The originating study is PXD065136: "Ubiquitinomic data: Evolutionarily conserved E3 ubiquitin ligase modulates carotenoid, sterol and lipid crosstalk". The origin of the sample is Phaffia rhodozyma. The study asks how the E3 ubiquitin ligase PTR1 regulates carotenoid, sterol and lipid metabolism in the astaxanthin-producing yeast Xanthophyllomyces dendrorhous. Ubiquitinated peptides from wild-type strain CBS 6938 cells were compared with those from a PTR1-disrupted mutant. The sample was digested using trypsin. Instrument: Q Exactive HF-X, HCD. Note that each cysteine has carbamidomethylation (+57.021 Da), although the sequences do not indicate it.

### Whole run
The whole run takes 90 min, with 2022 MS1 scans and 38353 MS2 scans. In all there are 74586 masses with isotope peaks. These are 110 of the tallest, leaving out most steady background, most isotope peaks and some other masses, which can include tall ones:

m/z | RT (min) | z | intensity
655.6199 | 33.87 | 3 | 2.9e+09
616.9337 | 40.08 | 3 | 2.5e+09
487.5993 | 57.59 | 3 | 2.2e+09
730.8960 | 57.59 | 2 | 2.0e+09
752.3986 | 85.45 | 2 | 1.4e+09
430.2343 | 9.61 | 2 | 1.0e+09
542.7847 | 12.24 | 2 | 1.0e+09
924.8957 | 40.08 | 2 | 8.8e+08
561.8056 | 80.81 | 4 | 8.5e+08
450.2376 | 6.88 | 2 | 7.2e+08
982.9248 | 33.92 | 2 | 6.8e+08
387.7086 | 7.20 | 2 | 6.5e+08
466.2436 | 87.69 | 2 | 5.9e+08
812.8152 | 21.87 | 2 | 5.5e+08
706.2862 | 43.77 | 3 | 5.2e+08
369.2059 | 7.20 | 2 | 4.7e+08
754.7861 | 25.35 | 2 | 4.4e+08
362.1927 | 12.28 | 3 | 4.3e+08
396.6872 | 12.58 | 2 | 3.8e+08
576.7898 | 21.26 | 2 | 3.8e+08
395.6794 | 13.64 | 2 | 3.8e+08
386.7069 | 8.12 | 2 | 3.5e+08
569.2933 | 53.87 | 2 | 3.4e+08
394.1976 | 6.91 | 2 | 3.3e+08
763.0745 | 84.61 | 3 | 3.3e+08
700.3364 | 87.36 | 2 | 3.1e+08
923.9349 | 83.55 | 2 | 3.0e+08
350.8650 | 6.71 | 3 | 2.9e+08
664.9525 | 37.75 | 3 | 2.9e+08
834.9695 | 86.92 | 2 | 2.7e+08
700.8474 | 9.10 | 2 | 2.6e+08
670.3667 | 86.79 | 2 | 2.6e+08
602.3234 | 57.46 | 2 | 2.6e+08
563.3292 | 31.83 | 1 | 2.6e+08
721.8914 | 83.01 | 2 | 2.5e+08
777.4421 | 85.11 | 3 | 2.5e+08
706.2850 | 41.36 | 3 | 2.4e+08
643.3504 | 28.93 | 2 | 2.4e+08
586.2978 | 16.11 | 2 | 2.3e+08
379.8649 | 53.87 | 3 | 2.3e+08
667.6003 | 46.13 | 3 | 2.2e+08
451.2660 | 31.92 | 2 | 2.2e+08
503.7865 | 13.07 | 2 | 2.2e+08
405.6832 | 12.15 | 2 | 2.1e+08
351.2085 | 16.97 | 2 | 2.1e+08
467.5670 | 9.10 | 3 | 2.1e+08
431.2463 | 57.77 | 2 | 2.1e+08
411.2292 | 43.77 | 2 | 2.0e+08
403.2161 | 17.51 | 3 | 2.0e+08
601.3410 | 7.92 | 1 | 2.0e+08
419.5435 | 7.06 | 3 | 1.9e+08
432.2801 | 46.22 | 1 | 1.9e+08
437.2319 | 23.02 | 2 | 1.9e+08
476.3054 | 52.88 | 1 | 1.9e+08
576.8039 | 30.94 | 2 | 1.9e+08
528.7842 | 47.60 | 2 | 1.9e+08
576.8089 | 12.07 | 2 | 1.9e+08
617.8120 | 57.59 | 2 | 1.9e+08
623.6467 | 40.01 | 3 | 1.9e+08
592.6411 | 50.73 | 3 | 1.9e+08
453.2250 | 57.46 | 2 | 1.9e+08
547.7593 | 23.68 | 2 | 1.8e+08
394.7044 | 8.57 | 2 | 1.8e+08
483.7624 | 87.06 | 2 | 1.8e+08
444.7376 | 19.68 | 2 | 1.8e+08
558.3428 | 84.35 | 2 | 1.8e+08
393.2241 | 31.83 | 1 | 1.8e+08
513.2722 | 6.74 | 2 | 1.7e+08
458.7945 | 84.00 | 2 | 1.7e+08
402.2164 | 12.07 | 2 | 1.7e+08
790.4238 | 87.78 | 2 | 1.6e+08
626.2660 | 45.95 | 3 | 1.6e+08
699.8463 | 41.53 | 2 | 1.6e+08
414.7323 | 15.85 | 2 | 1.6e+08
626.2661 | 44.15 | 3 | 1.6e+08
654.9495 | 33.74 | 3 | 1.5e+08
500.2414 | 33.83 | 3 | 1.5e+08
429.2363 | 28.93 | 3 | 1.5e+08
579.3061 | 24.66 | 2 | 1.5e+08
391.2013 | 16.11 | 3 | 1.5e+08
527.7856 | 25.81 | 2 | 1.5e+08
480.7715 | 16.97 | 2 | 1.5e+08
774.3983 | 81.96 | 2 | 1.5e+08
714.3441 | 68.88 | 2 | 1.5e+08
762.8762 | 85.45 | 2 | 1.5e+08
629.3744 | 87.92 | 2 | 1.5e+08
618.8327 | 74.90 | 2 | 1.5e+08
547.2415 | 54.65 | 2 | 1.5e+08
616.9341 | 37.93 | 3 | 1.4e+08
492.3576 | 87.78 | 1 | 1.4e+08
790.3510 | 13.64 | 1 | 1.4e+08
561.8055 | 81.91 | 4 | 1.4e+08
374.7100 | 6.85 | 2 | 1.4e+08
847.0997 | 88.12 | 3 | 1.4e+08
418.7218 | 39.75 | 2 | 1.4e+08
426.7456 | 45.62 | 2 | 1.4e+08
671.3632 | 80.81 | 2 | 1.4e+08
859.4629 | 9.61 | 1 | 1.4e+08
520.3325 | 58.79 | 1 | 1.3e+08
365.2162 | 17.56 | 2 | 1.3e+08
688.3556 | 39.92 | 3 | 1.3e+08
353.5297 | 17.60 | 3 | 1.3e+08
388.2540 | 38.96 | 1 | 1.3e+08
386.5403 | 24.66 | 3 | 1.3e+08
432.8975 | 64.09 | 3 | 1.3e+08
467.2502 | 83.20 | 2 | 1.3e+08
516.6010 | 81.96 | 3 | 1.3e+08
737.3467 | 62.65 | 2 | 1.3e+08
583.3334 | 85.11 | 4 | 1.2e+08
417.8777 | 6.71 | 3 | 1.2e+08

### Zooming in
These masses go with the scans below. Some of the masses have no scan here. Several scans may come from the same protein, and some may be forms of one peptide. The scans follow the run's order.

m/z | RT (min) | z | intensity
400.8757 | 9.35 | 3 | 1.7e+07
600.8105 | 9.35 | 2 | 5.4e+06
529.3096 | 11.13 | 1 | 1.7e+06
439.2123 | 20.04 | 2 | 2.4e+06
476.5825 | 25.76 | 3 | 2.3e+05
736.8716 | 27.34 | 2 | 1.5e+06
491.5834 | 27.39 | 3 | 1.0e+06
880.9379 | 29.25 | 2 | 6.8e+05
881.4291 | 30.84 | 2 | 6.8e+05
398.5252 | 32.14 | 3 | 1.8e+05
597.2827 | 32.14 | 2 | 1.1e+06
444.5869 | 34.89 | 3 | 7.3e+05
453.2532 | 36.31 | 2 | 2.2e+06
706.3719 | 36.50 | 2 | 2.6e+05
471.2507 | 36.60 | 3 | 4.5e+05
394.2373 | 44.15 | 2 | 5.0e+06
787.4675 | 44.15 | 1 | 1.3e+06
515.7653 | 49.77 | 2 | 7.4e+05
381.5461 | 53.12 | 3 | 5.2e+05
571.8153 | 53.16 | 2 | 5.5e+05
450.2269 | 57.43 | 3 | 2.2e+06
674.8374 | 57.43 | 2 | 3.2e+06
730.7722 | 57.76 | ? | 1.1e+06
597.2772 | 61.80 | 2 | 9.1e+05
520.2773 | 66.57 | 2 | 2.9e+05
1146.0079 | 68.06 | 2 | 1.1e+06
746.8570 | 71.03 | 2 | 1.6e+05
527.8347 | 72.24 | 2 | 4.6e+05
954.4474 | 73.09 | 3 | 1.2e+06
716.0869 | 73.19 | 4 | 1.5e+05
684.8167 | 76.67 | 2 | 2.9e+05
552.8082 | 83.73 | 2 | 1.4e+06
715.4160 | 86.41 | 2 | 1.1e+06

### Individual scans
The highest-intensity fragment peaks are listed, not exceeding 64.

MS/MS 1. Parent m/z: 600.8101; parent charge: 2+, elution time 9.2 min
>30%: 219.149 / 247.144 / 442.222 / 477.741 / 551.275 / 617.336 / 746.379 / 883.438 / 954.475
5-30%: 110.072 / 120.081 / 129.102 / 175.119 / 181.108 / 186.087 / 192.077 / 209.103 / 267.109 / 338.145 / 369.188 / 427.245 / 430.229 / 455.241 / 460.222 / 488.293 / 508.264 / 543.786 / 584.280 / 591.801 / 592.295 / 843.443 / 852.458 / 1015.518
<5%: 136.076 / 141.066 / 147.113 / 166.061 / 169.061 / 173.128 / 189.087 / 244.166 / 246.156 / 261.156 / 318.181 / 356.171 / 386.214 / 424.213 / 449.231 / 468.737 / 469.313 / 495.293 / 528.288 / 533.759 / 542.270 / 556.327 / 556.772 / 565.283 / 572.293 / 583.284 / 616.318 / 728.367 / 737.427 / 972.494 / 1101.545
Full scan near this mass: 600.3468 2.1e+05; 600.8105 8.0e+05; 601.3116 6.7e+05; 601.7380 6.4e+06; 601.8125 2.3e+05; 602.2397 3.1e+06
Possible peptides:
1) VFAHEEK(+114.04)AR (confidence 0.99)
From: Uncharacterized protein (A0A0F7SGZ2, Phaffia rhodozyma)
Peak annotations:
- imm H, 110.072
- imm F, 120.081
- y1, 175.119
- internal AH-CO, 181.108
- internal AH, 209.103
- a2, 219.149
- y2, 246.156
- b2, 247.144
- internal HE, 267.109
- b3, 318.181
- internal AHE, 338.145
- internal FAH, 356.171
- a4, 427.245
- y6 2+, 442.222
- b4, 455.241
- y7-H2O 2+, 468.737
- y7 2+, 477.741
- y3, 488.293
- y8-H2O 2+, 542.270
- y8 2+, 551.275
- b5, 584.280
- precursor-H2O 2+, 591.801
- precursor-NH3 2+, 592.295
- y4, 617.336
- y5-H2O, 728.367
- y5, 746.379
- y6, 883.438
- y7, 954.475
- y8, 1101.545

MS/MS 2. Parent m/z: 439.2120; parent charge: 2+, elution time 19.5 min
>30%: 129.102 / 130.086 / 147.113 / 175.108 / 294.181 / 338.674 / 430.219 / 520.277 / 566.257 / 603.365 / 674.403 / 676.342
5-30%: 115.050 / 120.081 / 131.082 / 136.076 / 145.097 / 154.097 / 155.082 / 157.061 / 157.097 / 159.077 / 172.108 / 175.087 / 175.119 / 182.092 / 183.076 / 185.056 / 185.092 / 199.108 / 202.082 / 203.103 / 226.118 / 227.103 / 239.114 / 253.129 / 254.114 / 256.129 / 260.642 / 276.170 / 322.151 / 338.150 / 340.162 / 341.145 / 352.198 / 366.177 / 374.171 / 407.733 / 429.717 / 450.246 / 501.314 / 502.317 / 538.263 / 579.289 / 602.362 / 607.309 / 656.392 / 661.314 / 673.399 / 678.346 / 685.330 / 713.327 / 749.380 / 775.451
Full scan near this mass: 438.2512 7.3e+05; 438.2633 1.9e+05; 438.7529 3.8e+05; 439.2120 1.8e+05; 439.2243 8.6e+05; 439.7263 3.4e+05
Possible peptides:
1) SNPEQFR (confidence 0.40)
2) another sequence or form (confidence 0.60)
From: T-complex protein 1 subunit eta (A0A0F7STN2, Phaffia rhodozyma), if the peptide is right
Peak annotations:
- imm F, 120.081
- y1, 175.119
- b2-NH3, 185.056
- b2, 202.082
- y5 2+, 338.674
- y3, 450.246
- y4, 579.289
- y5, 676.342
Probably mixed in: QAASPEFK, 2+, precursor 439.22. Ions: y1 147.113, y2 294.181, y4 520.277, y5 607.309, y6 678.346, y7 749.380

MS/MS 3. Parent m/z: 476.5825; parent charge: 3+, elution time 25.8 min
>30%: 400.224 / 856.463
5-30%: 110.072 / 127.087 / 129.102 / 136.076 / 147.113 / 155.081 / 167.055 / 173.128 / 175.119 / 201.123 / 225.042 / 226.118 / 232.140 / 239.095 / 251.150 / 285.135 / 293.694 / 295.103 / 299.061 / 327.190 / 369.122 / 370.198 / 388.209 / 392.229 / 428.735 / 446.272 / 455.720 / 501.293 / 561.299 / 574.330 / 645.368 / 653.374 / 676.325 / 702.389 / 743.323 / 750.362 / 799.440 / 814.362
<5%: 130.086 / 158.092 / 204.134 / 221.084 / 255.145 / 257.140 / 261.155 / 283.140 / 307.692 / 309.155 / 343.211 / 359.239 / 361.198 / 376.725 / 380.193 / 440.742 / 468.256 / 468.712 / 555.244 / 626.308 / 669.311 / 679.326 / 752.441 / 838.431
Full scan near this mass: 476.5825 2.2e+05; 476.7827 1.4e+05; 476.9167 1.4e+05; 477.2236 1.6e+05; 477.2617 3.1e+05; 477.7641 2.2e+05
Possible peptides:
1) HLHLLASTSM(+15.99)SSK (confidence 0.99)
From: T-complex protein 1 subunit eta (A0A0F7STN2, Phaffia rhodozyma)
Peak annotations:
- imm H, 110.072
- y1-H2O, 129.102
- y1-NH3, 130.086
- y1, 147.113
- b2, 251.150
- b5 2+, 307.692
- b6 2+, 343.211
- b3-H2O, 370.198
- b3, 388.209
- b4, 501.293
- y5, 555.244
- y7-CH4SO, 679.326
- y7, 743.323
- y8-CH4SO, 750.362
- y8, 814.362

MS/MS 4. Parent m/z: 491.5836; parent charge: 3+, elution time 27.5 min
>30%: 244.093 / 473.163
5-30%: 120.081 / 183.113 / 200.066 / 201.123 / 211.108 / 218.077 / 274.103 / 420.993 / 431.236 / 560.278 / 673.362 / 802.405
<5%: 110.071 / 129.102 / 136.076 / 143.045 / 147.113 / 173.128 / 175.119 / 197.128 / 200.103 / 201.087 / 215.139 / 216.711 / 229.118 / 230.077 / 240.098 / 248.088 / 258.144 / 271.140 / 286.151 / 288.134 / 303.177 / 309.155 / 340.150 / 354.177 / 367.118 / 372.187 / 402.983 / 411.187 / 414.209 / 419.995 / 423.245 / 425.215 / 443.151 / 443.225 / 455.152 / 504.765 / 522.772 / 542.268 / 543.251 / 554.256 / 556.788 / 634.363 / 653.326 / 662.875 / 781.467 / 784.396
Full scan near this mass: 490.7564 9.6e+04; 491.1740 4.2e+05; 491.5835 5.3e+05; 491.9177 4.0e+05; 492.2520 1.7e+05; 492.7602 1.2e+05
Possible peptides:
1) EVEAK(+114.04)EIEQQR (confidence 0.99)
From: Uncharacterized protein (A0A0F7SGZ2, Phaffia rhodozyma)
Peak annotations:
- y1, 175.119
- a2, 201.123
- b2-H2O, 211.108
- b2, 229.118
- y2-NH3, 286.151
- y2, 303.177
- b3-H2O, 340.150
- b4-H2O, 411.187
- y3-NH3, 414.209
- internal EAK(+114.04)-H2O, 425.215
- y3, 431.236
- internal EAK(+114.04), 443.225
- y7 2+, 522.772
- y4-H2O, 542.268
- y4-NH3, 543.251
- y4, 560.278
- b5-H2O, 653.326
- y5, 673.362
- y6-H2O, 784.396
- y6, 802.405

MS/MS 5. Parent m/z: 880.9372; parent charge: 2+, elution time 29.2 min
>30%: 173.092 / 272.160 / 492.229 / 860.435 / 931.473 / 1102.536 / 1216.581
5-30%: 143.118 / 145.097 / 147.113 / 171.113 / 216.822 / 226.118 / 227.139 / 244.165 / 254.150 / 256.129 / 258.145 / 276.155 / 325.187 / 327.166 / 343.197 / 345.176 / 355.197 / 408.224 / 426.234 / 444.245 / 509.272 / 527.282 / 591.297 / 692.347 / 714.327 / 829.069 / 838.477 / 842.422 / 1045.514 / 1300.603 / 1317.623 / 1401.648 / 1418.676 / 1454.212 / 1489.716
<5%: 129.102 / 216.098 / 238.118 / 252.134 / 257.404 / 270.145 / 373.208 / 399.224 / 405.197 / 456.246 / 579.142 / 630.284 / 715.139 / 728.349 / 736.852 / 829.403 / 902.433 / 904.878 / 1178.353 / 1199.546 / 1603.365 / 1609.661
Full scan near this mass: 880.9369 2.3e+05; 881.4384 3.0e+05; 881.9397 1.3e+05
Possible peptides:
1) TAVATTNGNAPATVSEEK (confidence 0.99)
From: Uncharacterized protein (A0A0F7SGZ2, Phaffia rhodozyma)
Peak annotations:
- y1-H2O, 129.102
- internal AV-CO, 143.118
- a2, 145.097
- y1, 147.113
- internal AV, 171.113
- b2, 173.092
- internal TN, 216.098
- a3, 244.165
- internal PAT-H2O, 252.134
- b3-H2O, 254.150
- y2-H2O, 258.145
- internal PAT, 270.145
- b3, 272.160
- y2, 276.155
- b4-H2O, 325.187
- b4, 343.197
- internal VATT, 373.208
- y3, 405.197
- b5-H2O, 426.234
- b5, 444.245
- internal PATVS, 456.246
- y4, 492.229
- b6-H2O, 527.282
- y5, 591.297
- y6, 692.347
- y15-NH3 2+, 736.852
- y8-H2O, 842.422
- y8, 860.435
- y9, 931.473
- y10, 1045.514
- y11, 1102.536
- y12-NH3, 1199.546
- y12, 1216.581
- y13-NH3, 1300.603
- y13, 1317.623
- y14-NH3, 1401.648
- y14, 1418.676
- y15, 1489.716

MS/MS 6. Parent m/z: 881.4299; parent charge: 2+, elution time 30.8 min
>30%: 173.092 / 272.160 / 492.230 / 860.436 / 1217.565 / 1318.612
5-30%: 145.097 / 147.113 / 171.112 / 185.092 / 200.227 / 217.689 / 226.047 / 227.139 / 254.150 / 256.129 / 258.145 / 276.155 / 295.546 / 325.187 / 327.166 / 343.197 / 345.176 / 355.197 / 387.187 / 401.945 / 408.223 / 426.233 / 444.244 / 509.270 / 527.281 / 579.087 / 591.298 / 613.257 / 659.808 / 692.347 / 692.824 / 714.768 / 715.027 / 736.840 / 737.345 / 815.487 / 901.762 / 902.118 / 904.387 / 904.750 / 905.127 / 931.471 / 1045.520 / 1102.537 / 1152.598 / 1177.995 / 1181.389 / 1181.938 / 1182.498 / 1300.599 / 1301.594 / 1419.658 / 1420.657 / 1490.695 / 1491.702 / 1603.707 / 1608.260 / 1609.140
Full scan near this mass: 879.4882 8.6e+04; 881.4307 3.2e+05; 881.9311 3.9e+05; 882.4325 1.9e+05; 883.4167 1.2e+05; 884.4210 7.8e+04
Against scan 5, this peptide measures about 0.99 Da heavier. The peaks in common include scan 5's y2, y4, y5, y6, y8, y9, y10 and y11. Moved by the same mass: that scan's y12 to 1217.565, y13 to 1318.612, y14 to 1419.658, y15 to 1490.695.
Possible peptides:
1) TAVATTN(+0.98)GNAPATVSEEK (confidence 0.99)
From: Uncharacterized protein (A0A0F7SGZ2, Phaffia rhodozyma)
Peak annotations:
- a2, 145.097
- y1, 147.113
- internal AV, 171.112
- b2, 173.092
- b3-H2O, 254.150
- y2-H2O, 258.145
- b3, 272.160
- y2, 276.155
- b4-H2O, 325.187
- b4, 343.197
- y3-H2O, 387.187
- b5-H2O, 426.233
- b5, 444.244
- y4, 492.230
- b6-H2O, 527.281
- y5, 591.298
- y13 2+, 659.808
- y6, 692.347
- y15-H2O 2+, 736.840
- y15-NH3 2+, 737.345
- y8, 860.436
- y9, 931.471
- y10, 1045.520
- y11, 1102.537
- y12, 1217.565
- y13-H2O, 1300.599
- y13-NH3, 1301.594
- y13, 1318.612
- y14, 1419.658
- y14 iso1, 1420.657
- y15, 1490.695
- y15 iso1, 1491.702

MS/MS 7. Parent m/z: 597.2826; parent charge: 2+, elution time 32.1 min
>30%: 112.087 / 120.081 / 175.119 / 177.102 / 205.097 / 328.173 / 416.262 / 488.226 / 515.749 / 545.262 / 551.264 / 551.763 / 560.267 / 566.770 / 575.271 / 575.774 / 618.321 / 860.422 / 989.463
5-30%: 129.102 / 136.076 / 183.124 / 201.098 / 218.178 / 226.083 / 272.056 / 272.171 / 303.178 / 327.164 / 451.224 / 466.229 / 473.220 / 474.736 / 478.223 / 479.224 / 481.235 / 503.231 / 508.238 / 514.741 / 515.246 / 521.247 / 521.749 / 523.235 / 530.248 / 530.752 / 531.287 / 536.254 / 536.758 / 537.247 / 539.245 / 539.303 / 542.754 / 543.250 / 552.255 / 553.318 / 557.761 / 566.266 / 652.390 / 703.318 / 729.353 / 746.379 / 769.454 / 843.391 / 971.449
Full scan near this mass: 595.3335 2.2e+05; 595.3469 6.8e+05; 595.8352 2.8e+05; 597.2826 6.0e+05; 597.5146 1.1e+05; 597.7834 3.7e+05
Possible peptides:
1) GFENQSDLQR (confidence 0.99)
From: Uncharacterized protein (A0A0F7SGZ2, Phaffia rhodozyma)
Peak annotations:
- imm R-NH3, 112.087
- imm F, 120.081
- y1, 175.119
- a2, 177.102
- b2, 205.097
- y2, 303.178
- y3, 416.262
- y4, 531.287
- y5, 618.321
- y6-NH3, 729.353
- y6, 746.379
- y7-NH3, 843.391
- y7, 860.422
- y8-H2O, 971.449
- y8, 989.463

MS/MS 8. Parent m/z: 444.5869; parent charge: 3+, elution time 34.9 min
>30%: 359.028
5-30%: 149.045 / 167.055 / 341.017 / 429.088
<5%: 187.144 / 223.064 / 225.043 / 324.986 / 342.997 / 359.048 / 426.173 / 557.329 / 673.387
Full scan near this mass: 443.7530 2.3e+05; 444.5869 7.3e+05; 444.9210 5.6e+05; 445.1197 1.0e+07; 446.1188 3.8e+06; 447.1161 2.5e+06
Possible peptides:
1) LIHSQKPFFSK (confidence 0.60)
2) another sequence or form (confidence 0.40)
From: T-complex protein 1 subunit eta (A0A0F7STN2, Phaffia rhodozyma), if the peptide is right
Peak annotations: nothing assigned

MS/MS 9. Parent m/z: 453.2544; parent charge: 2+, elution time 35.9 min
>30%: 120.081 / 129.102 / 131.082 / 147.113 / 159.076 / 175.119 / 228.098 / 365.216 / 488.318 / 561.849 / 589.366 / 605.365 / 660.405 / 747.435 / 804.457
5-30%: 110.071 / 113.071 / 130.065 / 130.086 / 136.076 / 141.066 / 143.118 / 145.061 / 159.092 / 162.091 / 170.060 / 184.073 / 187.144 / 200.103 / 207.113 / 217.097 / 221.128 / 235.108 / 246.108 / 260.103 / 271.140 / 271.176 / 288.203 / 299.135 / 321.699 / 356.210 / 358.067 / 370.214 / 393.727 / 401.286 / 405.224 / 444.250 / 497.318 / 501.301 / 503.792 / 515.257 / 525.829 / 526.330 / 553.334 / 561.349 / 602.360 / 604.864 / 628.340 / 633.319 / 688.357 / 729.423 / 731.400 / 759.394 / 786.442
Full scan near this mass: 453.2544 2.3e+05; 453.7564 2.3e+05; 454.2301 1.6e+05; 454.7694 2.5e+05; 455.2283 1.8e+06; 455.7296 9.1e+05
Possible peptides:
1) TGSATSLLR (confidence 0.99)
From: Protein phosphatase, regulatory subunit PPP1R3C/D (A0A0F7SU10, Phaffia rhodozyma)
Peak annotations:
- a2, 131.082
- b2-H2O, 141.066
- internal GS, 145.061
- b2, 159.076
- y1, 175.119
- b3-H2O, 228.098
- b3, 246.108
- y2-NH3, 271.176
- y2, 288.203
- b4-H2O, 299.135
- y6-H2O 2+, 321.699
- y7-H2O 2+, 365.216
- y8-H2O 2+, 393.727
- y3, 401.286
- precursor-H2O 2+, 444.250
- y4, 488.318
- y5, 589.366
- y6, 660.405
- y7-H2O, 729.423
- b8, 731.400
- y7, 747.435
- y8-H2O, 786.442
- y8, 804.457

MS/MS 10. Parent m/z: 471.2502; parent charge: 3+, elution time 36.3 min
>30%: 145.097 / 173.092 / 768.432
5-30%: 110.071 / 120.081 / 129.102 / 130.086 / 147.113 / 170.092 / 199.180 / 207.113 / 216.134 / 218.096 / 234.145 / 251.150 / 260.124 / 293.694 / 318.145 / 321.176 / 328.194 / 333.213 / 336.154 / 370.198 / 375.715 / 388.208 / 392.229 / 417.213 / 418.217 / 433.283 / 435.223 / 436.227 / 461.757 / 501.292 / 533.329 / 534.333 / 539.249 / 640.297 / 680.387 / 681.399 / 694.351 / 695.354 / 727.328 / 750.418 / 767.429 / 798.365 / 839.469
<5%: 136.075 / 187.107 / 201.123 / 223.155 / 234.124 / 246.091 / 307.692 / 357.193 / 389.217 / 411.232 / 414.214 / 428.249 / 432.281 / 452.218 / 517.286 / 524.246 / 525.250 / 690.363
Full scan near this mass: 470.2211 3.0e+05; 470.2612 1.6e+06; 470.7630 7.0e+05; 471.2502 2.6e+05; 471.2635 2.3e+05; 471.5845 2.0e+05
Relative to scan 3, the neutral mass is about 16.00 Da lighter. Shared peaks include that scan's b2, b3, b4, b5 2+ and y1. Moved by the same mass: scan 3's y5 to 539.249, y7 to 727.328, y8 to 798.365.
Possible peptides:
1) HLHLLASTSMSSK (confidence 0.99)
From: T-complex protein 1 subunit eta (A0A0F7STN2, Phaffia rhodozyma)
Peak annotations:
- imm H, 110.071
- y1-H2O, 129.102
- y1-NH3, 130.086
- y1, 147.113
- y2-H2O, 216.134
- y4-NH3 2+, 218.096
- a2, 223.155
- y2, 234.145
- b2, 251.150
- b5 2+, 307.692
- y3, 321.176
- b3-H2O, 370.198
- b3, 388.208
- b8-H2O 2+, 428.249
- y4, 452.218
- b4, 501.292
- y5, 539.249
- y6, 640.297
- y7, 727.328
- y8, 798.365
Probably mixed in: TASFTVVSK, 2+, precursor 470.26. Ions: b2 173.092, b3 260.124, y3 333.213, y4 432.281, y5 533.329, y7 767.429

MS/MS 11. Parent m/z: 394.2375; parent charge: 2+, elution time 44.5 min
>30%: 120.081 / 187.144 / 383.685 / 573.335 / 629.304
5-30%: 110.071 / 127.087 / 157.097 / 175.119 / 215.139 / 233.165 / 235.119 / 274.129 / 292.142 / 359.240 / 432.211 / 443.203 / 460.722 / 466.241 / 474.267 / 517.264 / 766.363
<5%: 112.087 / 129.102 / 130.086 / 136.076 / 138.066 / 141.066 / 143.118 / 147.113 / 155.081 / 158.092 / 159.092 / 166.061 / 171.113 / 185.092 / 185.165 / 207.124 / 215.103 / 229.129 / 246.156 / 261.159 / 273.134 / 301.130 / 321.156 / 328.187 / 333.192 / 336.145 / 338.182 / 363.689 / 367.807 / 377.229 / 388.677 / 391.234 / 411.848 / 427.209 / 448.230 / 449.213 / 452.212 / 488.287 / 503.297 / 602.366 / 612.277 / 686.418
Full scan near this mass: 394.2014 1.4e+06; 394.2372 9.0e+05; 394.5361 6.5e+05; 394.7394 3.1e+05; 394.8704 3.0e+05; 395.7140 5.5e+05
Possible peptides:
1) TLVDIAR (confidence 0.99)
From: T-complex protein 1 subunit eta (A0A0F7STN2, Phaffia rhodozyma)
Peak annotations:
- imm R-NH3, 112.087
- y1-NH3, 158.092
- y1, 175.119
- a2, 187.144
- b2, 215.139
- y2-NH3, 229.129
- y2, 246.156
- internal LVD, 328.187
- y3, 359.240
- y4, 474.267
- y5, 573.335
- y6, 686.418

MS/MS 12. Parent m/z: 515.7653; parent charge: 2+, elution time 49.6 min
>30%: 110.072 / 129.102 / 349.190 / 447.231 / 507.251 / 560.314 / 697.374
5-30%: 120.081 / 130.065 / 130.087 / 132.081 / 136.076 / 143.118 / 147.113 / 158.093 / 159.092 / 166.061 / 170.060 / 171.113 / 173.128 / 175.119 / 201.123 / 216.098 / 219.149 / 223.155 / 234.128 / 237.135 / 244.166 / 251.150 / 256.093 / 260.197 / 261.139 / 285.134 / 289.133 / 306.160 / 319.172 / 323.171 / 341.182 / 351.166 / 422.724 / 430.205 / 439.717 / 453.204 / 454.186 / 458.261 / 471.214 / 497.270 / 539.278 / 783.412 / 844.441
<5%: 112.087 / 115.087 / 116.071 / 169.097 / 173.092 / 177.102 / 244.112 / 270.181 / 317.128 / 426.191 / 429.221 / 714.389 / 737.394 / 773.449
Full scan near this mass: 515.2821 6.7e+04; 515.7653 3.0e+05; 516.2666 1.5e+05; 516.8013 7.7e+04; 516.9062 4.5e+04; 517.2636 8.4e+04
Possible peptides:
1) WFHIQGSR (confidence 0.99)
From: Uncharacterized conserved protein (A0A0F7SLR3, Phaffia rhodozyma)
Peak annotations:
- imm H, 110.072
- imm R-NH3, 112.087
- imm F, 120.081
- y1-NH3, 158.093
- imm W, 159.092
- y1, 175.119
- internal HI-CO, 223.155
- internal HI, 251.150
- internal FH, 285.134
- a2, 306.160
- y3, 319.172
- y6 2+, 349.190
- y7 2+, 422.724
- y4-H2O, 429.221
- y4-NH3, 430.205
- y4, 447.231
- b3-H2O, 453.204
- b3, 471.214
- precursor-NH3 2+, 507.251
- y5, 560.314
- y6, 697.374
- y7, 844.441

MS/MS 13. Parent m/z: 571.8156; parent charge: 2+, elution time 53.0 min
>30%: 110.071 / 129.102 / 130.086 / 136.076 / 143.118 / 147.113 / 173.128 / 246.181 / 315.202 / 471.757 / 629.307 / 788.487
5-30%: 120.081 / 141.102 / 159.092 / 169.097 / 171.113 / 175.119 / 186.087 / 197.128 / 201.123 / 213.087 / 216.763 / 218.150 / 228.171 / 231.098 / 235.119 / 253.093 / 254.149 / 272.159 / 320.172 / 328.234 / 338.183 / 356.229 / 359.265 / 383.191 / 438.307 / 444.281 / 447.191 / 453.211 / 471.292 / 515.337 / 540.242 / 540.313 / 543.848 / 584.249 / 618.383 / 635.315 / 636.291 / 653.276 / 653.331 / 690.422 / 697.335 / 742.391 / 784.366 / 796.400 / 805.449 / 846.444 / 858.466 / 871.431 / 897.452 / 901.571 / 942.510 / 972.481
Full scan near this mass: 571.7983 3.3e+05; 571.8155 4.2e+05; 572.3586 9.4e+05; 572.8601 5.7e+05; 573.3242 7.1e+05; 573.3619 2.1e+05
Possible peptides:
1) SLHDSIMIVK (confidence 0.99)
From: T-complex protein 1 subunit eta (A0A0F7STN2, Phaffia rhodozyma)
Peak annotations:
- imm H, 110.071
- y1-H2O, 129.102
- y1-NH3, 130.086
- y1, 147.113
- a2, 173.128
- b2, 201.123
- y2-H2O, 228.171
- y2, 246.181
- b3-H2O, 320.172
- b3, 338.183
- y3, 359.265
- internal DSIM, 447.191
- b4, 453.211
- y8 2+, 471.757
- b5, 540.242
- b6-H2O, 635.315
- b6, 653.331
- y6, 690.422
- b7, 784.366
- y7, 805.449
- b8, 897.452
- y8, 942.510

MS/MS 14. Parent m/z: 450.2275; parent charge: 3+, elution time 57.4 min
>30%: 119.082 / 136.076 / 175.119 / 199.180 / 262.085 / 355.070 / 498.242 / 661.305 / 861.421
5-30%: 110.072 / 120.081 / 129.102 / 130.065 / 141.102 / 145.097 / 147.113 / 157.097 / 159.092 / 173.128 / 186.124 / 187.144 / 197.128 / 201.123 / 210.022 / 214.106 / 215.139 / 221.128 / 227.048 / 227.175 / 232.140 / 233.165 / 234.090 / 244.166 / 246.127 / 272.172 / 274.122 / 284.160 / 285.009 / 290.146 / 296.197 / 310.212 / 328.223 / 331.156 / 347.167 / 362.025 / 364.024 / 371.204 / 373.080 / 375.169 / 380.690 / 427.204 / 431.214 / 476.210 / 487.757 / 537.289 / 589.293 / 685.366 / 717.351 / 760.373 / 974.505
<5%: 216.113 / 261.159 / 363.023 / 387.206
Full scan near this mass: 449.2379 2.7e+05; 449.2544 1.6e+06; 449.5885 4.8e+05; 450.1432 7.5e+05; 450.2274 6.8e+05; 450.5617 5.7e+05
Possible peptides:
1) TCLLTVYAHDR (confidence 0.99)
From: Signal transducer (A0A0F7SYE6, Phaffia rhodozyma)
Peak annotations:
- imm H, 110.072
- imm Y, 136.076
- internal TV-CO, 173.128
- y1, 175.119
- internal LT-CO, 187.144
- internal LT-H2O, 197.128
- internal TV, 201.123
- y3 2+, 214.106
- internal LT, 215.139
- a2, 234.090
- internal CL-CO, 246.127
- b2, 262.085
- internal CL, 274.122
- y2, 290.146
- internal LLT-H2O, 310.212
- internal LLT, 328.223
- y5 2+, 331.156
- b3, 375.169
- y6 2+, 380.690
- internal CLL, 387.206
- y3, 427.204
- y7 2+, 431.214
- y8 2+, 487.757
- y4, 498.242
- y5, 661.305
- y6, 760.373
- y7, 861.421
- y8, 974.505
Probably mixed in: LIFAGKQLEDGR, 3+, precursor 449.58. Ions: b2 227.175, y2 232.140, y3 347.167, y4 476.210, y5 589.293, y6 717.351

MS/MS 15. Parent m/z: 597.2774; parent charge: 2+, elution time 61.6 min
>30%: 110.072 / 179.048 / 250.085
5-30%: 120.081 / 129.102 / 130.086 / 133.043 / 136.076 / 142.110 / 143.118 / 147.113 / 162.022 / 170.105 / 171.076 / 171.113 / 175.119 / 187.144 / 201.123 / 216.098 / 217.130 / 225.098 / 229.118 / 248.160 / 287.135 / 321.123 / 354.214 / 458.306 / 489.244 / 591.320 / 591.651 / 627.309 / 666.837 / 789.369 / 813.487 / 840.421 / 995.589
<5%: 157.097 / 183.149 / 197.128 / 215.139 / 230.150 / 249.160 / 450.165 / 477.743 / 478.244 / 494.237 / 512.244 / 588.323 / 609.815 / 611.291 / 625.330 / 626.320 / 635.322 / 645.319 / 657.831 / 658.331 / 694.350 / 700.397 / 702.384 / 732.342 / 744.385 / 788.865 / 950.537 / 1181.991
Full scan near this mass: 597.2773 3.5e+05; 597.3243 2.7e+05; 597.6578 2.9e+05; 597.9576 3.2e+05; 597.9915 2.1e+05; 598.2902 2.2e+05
Possible peptides:
1) TNALSSAVEAAC (confidence 0.99)
From: T-complex protein 1 subunit eta (A0A0F7STN2, Phaffia rhodozyma)
Peak annotations:
- imm C(cam), 133.043
- y1, 179.048
- b2, 216.098
- y2, 250.085
- b3, 287.135
- y3, 321.123
- y4, 450.165
- b7-H2O, 627.309
- b7, 645.319
- b8, 744.385

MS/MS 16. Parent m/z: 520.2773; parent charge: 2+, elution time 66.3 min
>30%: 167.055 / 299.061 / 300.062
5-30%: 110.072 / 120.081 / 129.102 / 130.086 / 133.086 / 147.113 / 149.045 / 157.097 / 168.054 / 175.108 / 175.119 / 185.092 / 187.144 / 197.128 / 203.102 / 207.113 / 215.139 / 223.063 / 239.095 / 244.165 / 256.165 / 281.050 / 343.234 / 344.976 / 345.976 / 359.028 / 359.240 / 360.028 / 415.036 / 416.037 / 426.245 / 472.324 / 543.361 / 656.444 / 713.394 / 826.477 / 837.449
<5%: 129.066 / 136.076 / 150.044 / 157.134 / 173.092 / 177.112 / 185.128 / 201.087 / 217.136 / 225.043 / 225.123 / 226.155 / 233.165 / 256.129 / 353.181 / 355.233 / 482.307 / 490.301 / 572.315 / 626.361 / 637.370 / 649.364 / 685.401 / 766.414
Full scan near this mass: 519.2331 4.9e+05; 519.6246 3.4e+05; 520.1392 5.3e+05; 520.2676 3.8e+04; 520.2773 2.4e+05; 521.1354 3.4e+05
Possible peptides:
1) TTAEFFPVK (confidence 0.98)
From: Predicted RNA binding protein, contains G-patch domain (A0A0F7SS06, Phaffia rhodozyma)
Peak annotations:
- imm F, 120.081
- y1-H2O, 129.102
- y1-NH3, 130.086
- y1, 147.113
- a2, 175.108
- b2-H2O, 185.092
- b2, 203.102
- b3-H2O, 256.129
- y3, 343.234
- y4, 490.301
- y5, 637.370
- y6, 766.414
- y7, 837.449
Probably mixed in: TLISSLPGPR, 2+, precursor 520.81. Ions: y1 175.119, b2 215.139, y4 426.245, y6 626.361, y7 713.394, y8 826.477

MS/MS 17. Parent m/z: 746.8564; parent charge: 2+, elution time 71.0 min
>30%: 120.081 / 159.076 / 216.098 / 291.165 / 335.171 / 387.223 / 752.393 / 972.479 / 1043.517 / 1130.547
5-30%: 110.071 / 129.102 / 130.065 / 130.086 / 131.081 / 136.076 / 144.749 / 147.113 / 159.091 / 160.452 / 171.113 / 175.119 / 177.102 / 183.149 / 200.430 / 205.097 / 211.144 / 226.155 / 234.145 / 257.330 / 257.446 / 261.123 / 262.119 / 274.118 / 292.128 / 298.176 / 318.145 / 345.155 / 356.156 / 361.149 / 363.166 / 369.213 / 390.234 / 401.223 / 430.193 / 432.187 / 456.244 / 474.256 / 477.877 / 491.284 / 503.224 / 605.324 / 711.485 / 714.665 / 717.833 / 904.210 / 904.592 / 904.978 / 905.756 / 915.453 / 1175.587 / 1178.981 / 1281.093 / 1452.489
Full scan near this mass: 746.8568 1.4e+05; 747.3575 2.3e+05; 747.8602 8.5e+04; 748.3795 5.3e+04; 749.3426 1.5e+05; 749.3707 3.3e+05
Possible peptides:
1) TGGFSAGYFNTVGSK (confidence 0.99)
From: Predicted RNA binding protein, contains G-patch domain (A0A0F7SS06, Phaffia rhodozyma)
Peak annotations:
- imm F, 120.081
- y1-H2O, 129.102
- y1-NH3, 130.086
- a2, 131.081
- imm Y, 136.076
- y1, 147.113
- b2, 159.076
- internal GF-CO, 177.102
- internal GF, 205.097
- b3, 216.098
- y2, 234.145
- internal FN, 262.119
- internal GFS-H2O, 274.118
- y3, 291.165
- internal GFS, 292.128
- a4, 335.171
- b4-H2O, 345.155
- b4, 363.166
- y4, 390.234
- b5-H2O, 432.187
- y5-NH3, 474.256
- y5, 491.284
- b6-H2O, 503.224
- y6, 605.324
- y7, 752.393
- y8, 915.453
- y9, 972.479
- y10, 1043.517
- y11, 1130.547

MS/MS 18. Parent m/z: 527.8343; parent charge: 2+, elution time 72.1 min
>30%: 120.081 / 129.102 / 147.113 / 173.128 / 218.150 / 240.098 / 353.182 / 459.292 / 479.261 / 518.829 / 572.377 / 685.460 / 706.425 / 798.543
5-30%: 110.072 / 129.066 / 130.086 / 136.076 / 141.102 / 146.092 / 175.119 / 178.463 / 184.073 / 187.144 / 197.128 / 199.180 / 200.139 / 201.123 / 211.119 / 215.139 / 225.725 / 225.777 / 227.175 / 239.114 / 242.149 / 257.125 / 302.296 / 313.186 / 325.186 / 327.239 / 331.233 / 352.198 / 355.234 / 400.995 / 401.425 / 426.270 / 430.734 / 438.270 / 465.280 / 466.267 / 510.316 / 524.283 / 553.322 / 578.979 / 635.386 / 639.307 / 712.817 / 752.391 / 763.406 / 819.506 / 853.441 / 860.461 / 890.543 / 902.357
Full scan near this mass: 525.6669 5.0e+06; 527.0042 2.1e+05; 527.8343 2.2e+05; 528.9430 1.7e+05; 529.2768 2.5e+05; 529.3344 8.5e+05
Possible peptides:
1) QQLIIGALAK (confidence 0.99)
From: T-complex protein 1 subunit eta (A0A0F7STN2, Phaffia rhodozyma)
Peak annotations:
- internal GA, 129.066
- y1-H2O, 129.102
- y1-NH3, 130.086
- y1, 147.113
- internal LI-CO, 199.180
- y2-H2O, 200.139
- y2-NH3, 201.123
- y2, 218.150
- internal LI, 227.175
- b2-H2O, 239.114
- b2-NH3, 240.098
- internal QL, 242.149
- b2, 257.125
- internal GALA, 313.186
- y3, 331.233
- b3-H2O, 352.198
- b3-NH3, 353.182
- internal QLI, 355.234
- y5, 459.292
- b4-H2O, 465.280
- b4-NH3, 466.267
- precursor-H2O 2+, 518.829
- y6, 572.377
- b6-H2O, 635.386
- y7, 685.460
- b7-H2O, 706.425
- y8, 798.543
- b8-H2O, 819.506
- b9-H2O, 890.543

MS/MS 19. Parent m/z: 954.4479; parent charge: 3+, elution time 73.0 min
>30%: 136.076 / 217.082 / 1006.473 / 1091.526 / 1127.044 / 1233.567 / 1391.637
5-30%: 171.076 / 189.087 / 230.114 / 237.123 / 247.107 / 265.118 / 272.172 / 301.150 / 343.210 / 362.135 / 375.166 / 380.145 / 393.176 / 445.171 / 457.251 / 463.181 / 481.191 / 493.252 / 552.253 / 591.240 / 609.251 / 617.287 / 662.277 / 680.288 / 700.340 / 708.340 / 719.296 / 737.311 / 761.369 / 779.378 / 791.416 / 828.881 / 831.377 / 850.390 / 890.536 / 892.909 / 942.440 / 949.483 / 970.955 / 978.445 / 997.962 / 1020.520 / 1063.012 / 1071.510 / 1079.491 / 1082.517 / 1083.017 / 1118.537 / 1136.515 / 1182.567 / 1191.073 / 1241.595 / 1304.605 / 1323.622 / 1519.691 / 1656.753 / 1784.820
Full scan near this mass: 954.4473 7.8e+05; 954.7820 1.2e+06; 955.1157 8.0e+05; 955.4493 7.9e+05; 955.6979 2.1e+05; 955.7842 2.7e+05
Possible peptides:
1) TDYTQAGIAGVGAHQSAPGTFMNENAPR (confidence 0.99)
From: Uncharacterized protein (A0A0F7SGZ2, Phaffia rhodozyma)
Peak annotations:
- imm Y, 136.076
- a2, 189.087
- b2, 217.082
- internal TQ, 230.114
- internal YT-CO, 237.123
- internal YT-H2O, 247.107
- internal YT, 265.118
- y2, 272.172
- internal TQA, 301.150
- y3, 343.210
- b3-H2O, 362.135
- internal YTQ-H2O, 375.166
- b3, 380.145
- internal YTQ, 393.176
- y4, 457.251
- b4-H2O, 463.181
- b4, 481.191
- b5-H2O, 591.240
- b5, 609.251
- y11 2+, 617.287
- b6-H2O, 662.277
- b6, 680.288
- y6, 700.340
- b7-H2O, 719.296
- b7, 737.311
- y15 2+, 828.881
- y7, 831.377
- b8, 850.390
- y17 2+, 892.909
- b20 2+, 942.440
- y19 2+, 970.955
- b10, 978.445
- y20-NH3 2+, 997.962
- y20 2+, 1006.473
- y21 2+, 1063.012
- y9, 1079.491
- y22-H2O 2+, 1082.517
- y22-NH3 2+, 1083.017
- y22 2+, 1091.526
- y23-NH3 2+, 1118.537
- y23 2+, 1127.044
- y10, 1136.515
- y24-NH3 2+, 1182.567
- y24 2+, 1191.073
- y11, 1233.567
- y25 2+, 1241.595
- y12, 1304.605
- y13, 1391.637
- y14, 1519.691
- y15, 1656.753
- y17, 1784.820

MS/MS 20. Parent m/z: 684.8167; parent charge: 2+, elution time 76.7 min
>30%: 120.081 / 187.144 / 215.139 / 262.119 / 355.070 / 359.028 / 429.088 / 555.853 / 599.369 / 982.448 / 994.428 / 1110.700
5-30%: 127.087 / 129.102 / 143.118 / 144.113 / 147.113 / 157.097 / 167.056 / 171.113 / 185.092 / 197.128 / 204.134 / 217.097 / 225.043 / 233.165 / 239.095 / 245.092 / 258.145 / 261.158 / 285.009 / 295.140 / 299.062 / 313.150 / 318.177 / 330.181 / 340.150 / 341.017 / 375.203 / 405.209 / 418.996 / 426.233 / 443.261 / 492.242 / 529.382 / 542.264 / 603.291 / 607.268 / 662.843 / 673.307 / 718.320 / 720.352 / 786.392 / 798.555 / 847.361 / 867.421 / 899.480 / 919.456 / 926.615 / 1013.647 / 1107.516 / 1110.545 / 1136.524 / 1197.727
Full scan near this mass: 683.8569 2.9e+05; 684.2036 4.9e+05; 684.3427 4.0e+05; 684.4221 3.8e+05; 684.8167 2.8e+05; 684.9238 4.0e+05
Possible peptides:
1) FNIFEDCPQAK (confidence 0.99)
From: T-complex protein 1 subunit eta (A0A0F7STN2, Phaffia rhodozyma)
Peak annotations:
- imm F, 120.081
- y1-H2O, 129.102
- y1, 147.113
- b2-NH3, 245.092
- b2, 262.119
- b3, 375.203
- y4-NH3, 426.233
- y4, 443.261
- y5, 603.291
- y6, 718.320
- y7, 847.361
- y8, 994.428
- y9, 1107.516

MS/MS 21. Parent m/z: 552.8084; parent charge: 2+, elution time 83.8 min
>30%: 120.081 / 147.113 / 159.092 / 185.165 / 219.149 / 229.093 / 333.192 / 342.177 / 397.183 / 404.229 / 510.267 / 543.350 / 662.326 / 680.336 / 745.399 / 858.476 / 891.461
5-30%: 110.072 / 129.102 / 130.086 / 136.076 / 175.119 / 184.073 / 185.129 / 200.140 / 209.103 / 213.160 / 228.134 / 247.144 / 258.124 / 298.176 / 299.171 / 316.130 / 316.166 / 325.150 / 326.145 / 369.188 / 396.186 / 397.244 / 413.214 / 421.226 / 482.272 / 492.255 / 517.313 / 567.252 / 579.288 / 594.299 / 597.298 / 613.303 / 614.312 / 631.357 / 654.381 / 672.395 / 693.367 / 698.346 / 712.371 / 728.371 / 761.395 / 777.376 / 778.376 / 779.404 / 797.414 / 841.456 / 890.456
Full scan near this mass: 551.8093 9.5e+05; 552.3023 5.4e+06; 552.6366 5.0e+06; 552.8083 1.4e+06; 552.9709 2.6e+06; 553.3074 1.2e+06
Possible peptides:
1) FVWEPSLVK (confidence 0.98)
From: T-complex protein 1 subunit eta (A0A0F7STN2, Phaffia rhodozyma)
Peak annotations:
- imm F, 120.081
- y1-H2O, 129.102
- y1-NH3, 130.086
- y1, 147.113
- imm W, 159.092
- a2, 219.149
- b2, 247.144
- internal PSL, 298.176
- internal PSLV, 397.244
- y7-NH3 2+, 421.226
- y5, 543.350
- y6-H2O, 654.381
- y6, 672.395
- y7, 858.476

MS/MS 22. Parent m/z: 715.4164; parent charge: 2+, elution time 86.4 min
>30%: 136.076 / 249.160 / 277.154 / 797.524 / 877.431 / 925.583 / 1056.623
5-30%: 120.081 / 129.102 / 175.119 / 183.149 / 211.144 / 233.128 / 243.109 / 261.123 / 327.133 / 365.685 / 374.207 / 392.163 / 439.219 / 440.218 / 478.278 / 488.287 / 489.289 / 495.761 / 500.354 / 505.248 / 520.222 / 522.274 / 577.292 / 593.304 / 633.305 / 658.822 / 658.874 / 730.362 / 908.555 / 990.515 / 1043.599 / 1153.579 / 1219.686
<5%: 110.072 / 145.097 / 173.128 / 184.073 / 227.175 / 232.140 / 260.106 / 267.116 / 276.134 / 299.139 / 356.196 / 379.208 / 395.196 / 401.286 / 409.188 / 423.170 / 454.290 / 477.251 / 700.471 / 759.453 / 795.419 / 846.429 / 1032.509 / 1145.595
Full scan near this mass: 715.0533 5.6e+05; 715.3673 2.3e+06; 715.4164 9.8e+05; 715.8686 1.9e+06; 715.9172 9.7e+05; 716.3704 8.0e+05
Possible peptides:
1) LPYMQPTVVLLR (confidence 0.99)
From: T-complex protein 1 subunit eta (A0A0F7STN2, Phaffia rhodozyma)
Peak annotations:
- imm Y, 136.076
- y1, 175.119
- a2, 183.149
- b2, 211.144
- internal LL, 227.175
- internal PY-CO, 233.128
- internal MQ, 260.106
- internal PY, 261.123
- b3-H2O, 356.196
- b3, 374.207
- internal PYM, 392.163
- y3, 401.286
- internal YMQ, 423.170
- y8-H2O 2+, 454.290
- a4, 477.251
- y4, 500.354
- b4, 505.248
- internal PYMQ, 520.222
- b5, 633.305
- y11 2+, 658.874
- y6, 700.471
- b6, 730.362
- y7, 797.524
- y8-NH3, 908.555
- y8, 925.583
- y9, 1056.623
- y10, 1219.686

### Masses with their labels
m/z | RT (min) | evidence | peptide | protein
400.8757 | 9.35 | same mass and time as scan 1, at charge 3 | VFAHEEK(+114.04)AR | Uncharacterized protein (A0A0F7SGZ2)
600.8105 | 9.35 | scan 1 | VFAHEEK(+114.04)AR | Uncharacterized protein (A0A0F7SGZ2)
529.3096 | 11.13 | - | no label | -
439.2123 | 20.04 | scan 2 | SNPEQFR (only a guess) | T-complex protein 1 subunit eta (A0A0F7STN2), if the peptide is right
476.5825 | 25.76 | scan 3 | HLHLLASTSM(+15.99)SSK | T-complex protein 1 subunit eta (A0A0F7STN2)
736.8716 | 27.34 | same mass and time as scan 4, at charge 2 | EVEAK(+114.04)EIEQQR | Uncharacterized protein (A0A0F7SGZ2)
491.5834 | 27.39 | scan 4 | EVEAK(+114.04)EIEQQR | Uncharacterized protein (A0A0F7SGZ2)
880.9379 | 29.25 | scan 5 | TAVATTNGNAPATVSEEK | Uncharacterized protein (A0A0F7SGZ2)
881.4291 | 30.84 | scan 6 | TAVATTN(+0.98)GNAPATVSEEK | Uncharacterized protein (A0A0F7SGZ2)
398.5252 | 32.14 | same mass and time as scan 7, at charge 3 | GFENQSDLQR | Uncharacterized protein (A0A0F7SGZ2)
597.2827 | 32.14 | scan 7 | GFENQSDLQR | Uncharacterized protein (A0A0F7SGZ2)
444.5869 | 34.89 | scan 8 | LIHSQKPFFSK (uncertain) | T-complex protein 1 subunit eta (A0A0F7STN2), if the peptide is right
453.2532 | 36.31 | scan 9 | TGSATSLLR | Protein phosphatase, regulatory subunit PPP1R3C/D (A0A0F7SU10)
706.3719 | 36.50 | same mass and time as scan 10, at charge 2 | HLHLLASTSMSSK | T-complex protein 1 subunit eta (A0A0F7STN2)
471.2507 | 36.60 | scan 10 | HLHLLASTSMSSK | T-complex protein 1 subunit eta (A0A0F7STN2)
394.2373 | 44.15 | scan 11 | TLVDIAR | T-complex protein 1 subunit eta (A0A0F7STN2)
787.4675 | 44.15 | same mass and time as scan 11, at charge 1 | TLVDIAR | T-complex protein 1 subunit eta (A0A0F7STN2)
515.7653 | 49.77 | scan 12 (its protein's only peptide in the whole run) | WFHIQGSR | Uncharacterized conserved protein (A0A0F7SLR3) (rests on one peptide)
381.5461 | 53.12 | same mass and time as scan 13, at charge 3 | SLHDSIMIVK | T-complex protein 1 subunit eta (A0A0F7STN2)
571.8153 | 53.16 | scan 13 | SLHDSIMIVK | T-complex protein 1 subunit eta (A0A0F7STN2)
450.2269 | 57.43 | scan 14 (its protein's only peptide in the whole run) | TCLLTVYAHDR | Signal transducer (A0A0F7SYE6) (rests on one peptide)
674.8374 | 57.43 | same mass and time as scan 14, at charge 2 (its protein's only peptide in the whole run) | TCLLTVYAHDR | Signal transducer (A0A0F7SYE6) (rests on one peptide)
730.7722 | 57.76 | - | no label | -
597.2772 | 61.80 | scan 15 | TNALSSAVEAAC | T-complex protein 1 subunit eta (A0A0F7STN2)
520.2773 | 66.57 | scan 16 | TTAEFFPVK | Predicted RNA binding protein, contains G-patch domain (A0A0F7SS06)
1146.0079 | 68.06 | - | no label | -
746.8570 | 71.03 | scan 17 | TGGFSAGYFNTVGSK | Predicted RNA binding protein, contains G-patch domain (A0A0F7SS06)
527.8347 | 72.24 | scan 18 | QQLIIGALAK | T-complex protein 1 subunit eta (A0A0F7STN2)
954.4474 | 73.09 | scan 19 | TDYTQAGIAGVGAHQSAPGTFMNENAPR | Uncharacterized protein (A0A0F7SGZ2)
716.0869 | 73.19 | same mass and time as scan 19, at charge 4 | TDYTQAGIAGVGAHQSAPGTFMNENAPR | Uncharacterized protein (A0A0F7SGZ2)
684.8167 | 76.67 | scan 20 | FNIFEDCPQAK | T-complex protein 1 subunit eta (A0A0F7STN2)
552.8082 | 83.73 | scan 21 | FVWEPSLVK | T-complex protein 1 subunit eta (A0A0F7STN2)
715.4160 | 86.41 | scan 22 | LPYMQPTVVLLR | T-complex protein 1 subunit eta (A0A0F7STN2)

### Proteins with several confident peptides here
- Scans 1, 4, 5, 6, 7 and 19: 5 peptides of Uncharacterized protein (A0A0F7SGZ2, Phaffia rhodozyma). These scans cover residues 69-86, 385-393, 402-412, 442-451 and 457-484 of its 688 residues.
- Scans 3, 10, 11, 13, 15, 18, 20, 21 and 22: 8 peptides of T-complex protein 1 subunit eta (A0A0F7STN2, Phaffia rhodozyma). These scans cover residues 7-18, 86-92, 162-174, 367-377, 397-406, 440-449 and 500-520 of its 561 residues. Scans 2 and 8 may belong here too.
- Scans 16 and 17: 2 peptides of Predicted RNA binding protein, contains G-patch domain (A0A0F7SS06, Phaffia rhodozyma). These scans cover residues 64-78 and 605-613 of its 903 residues.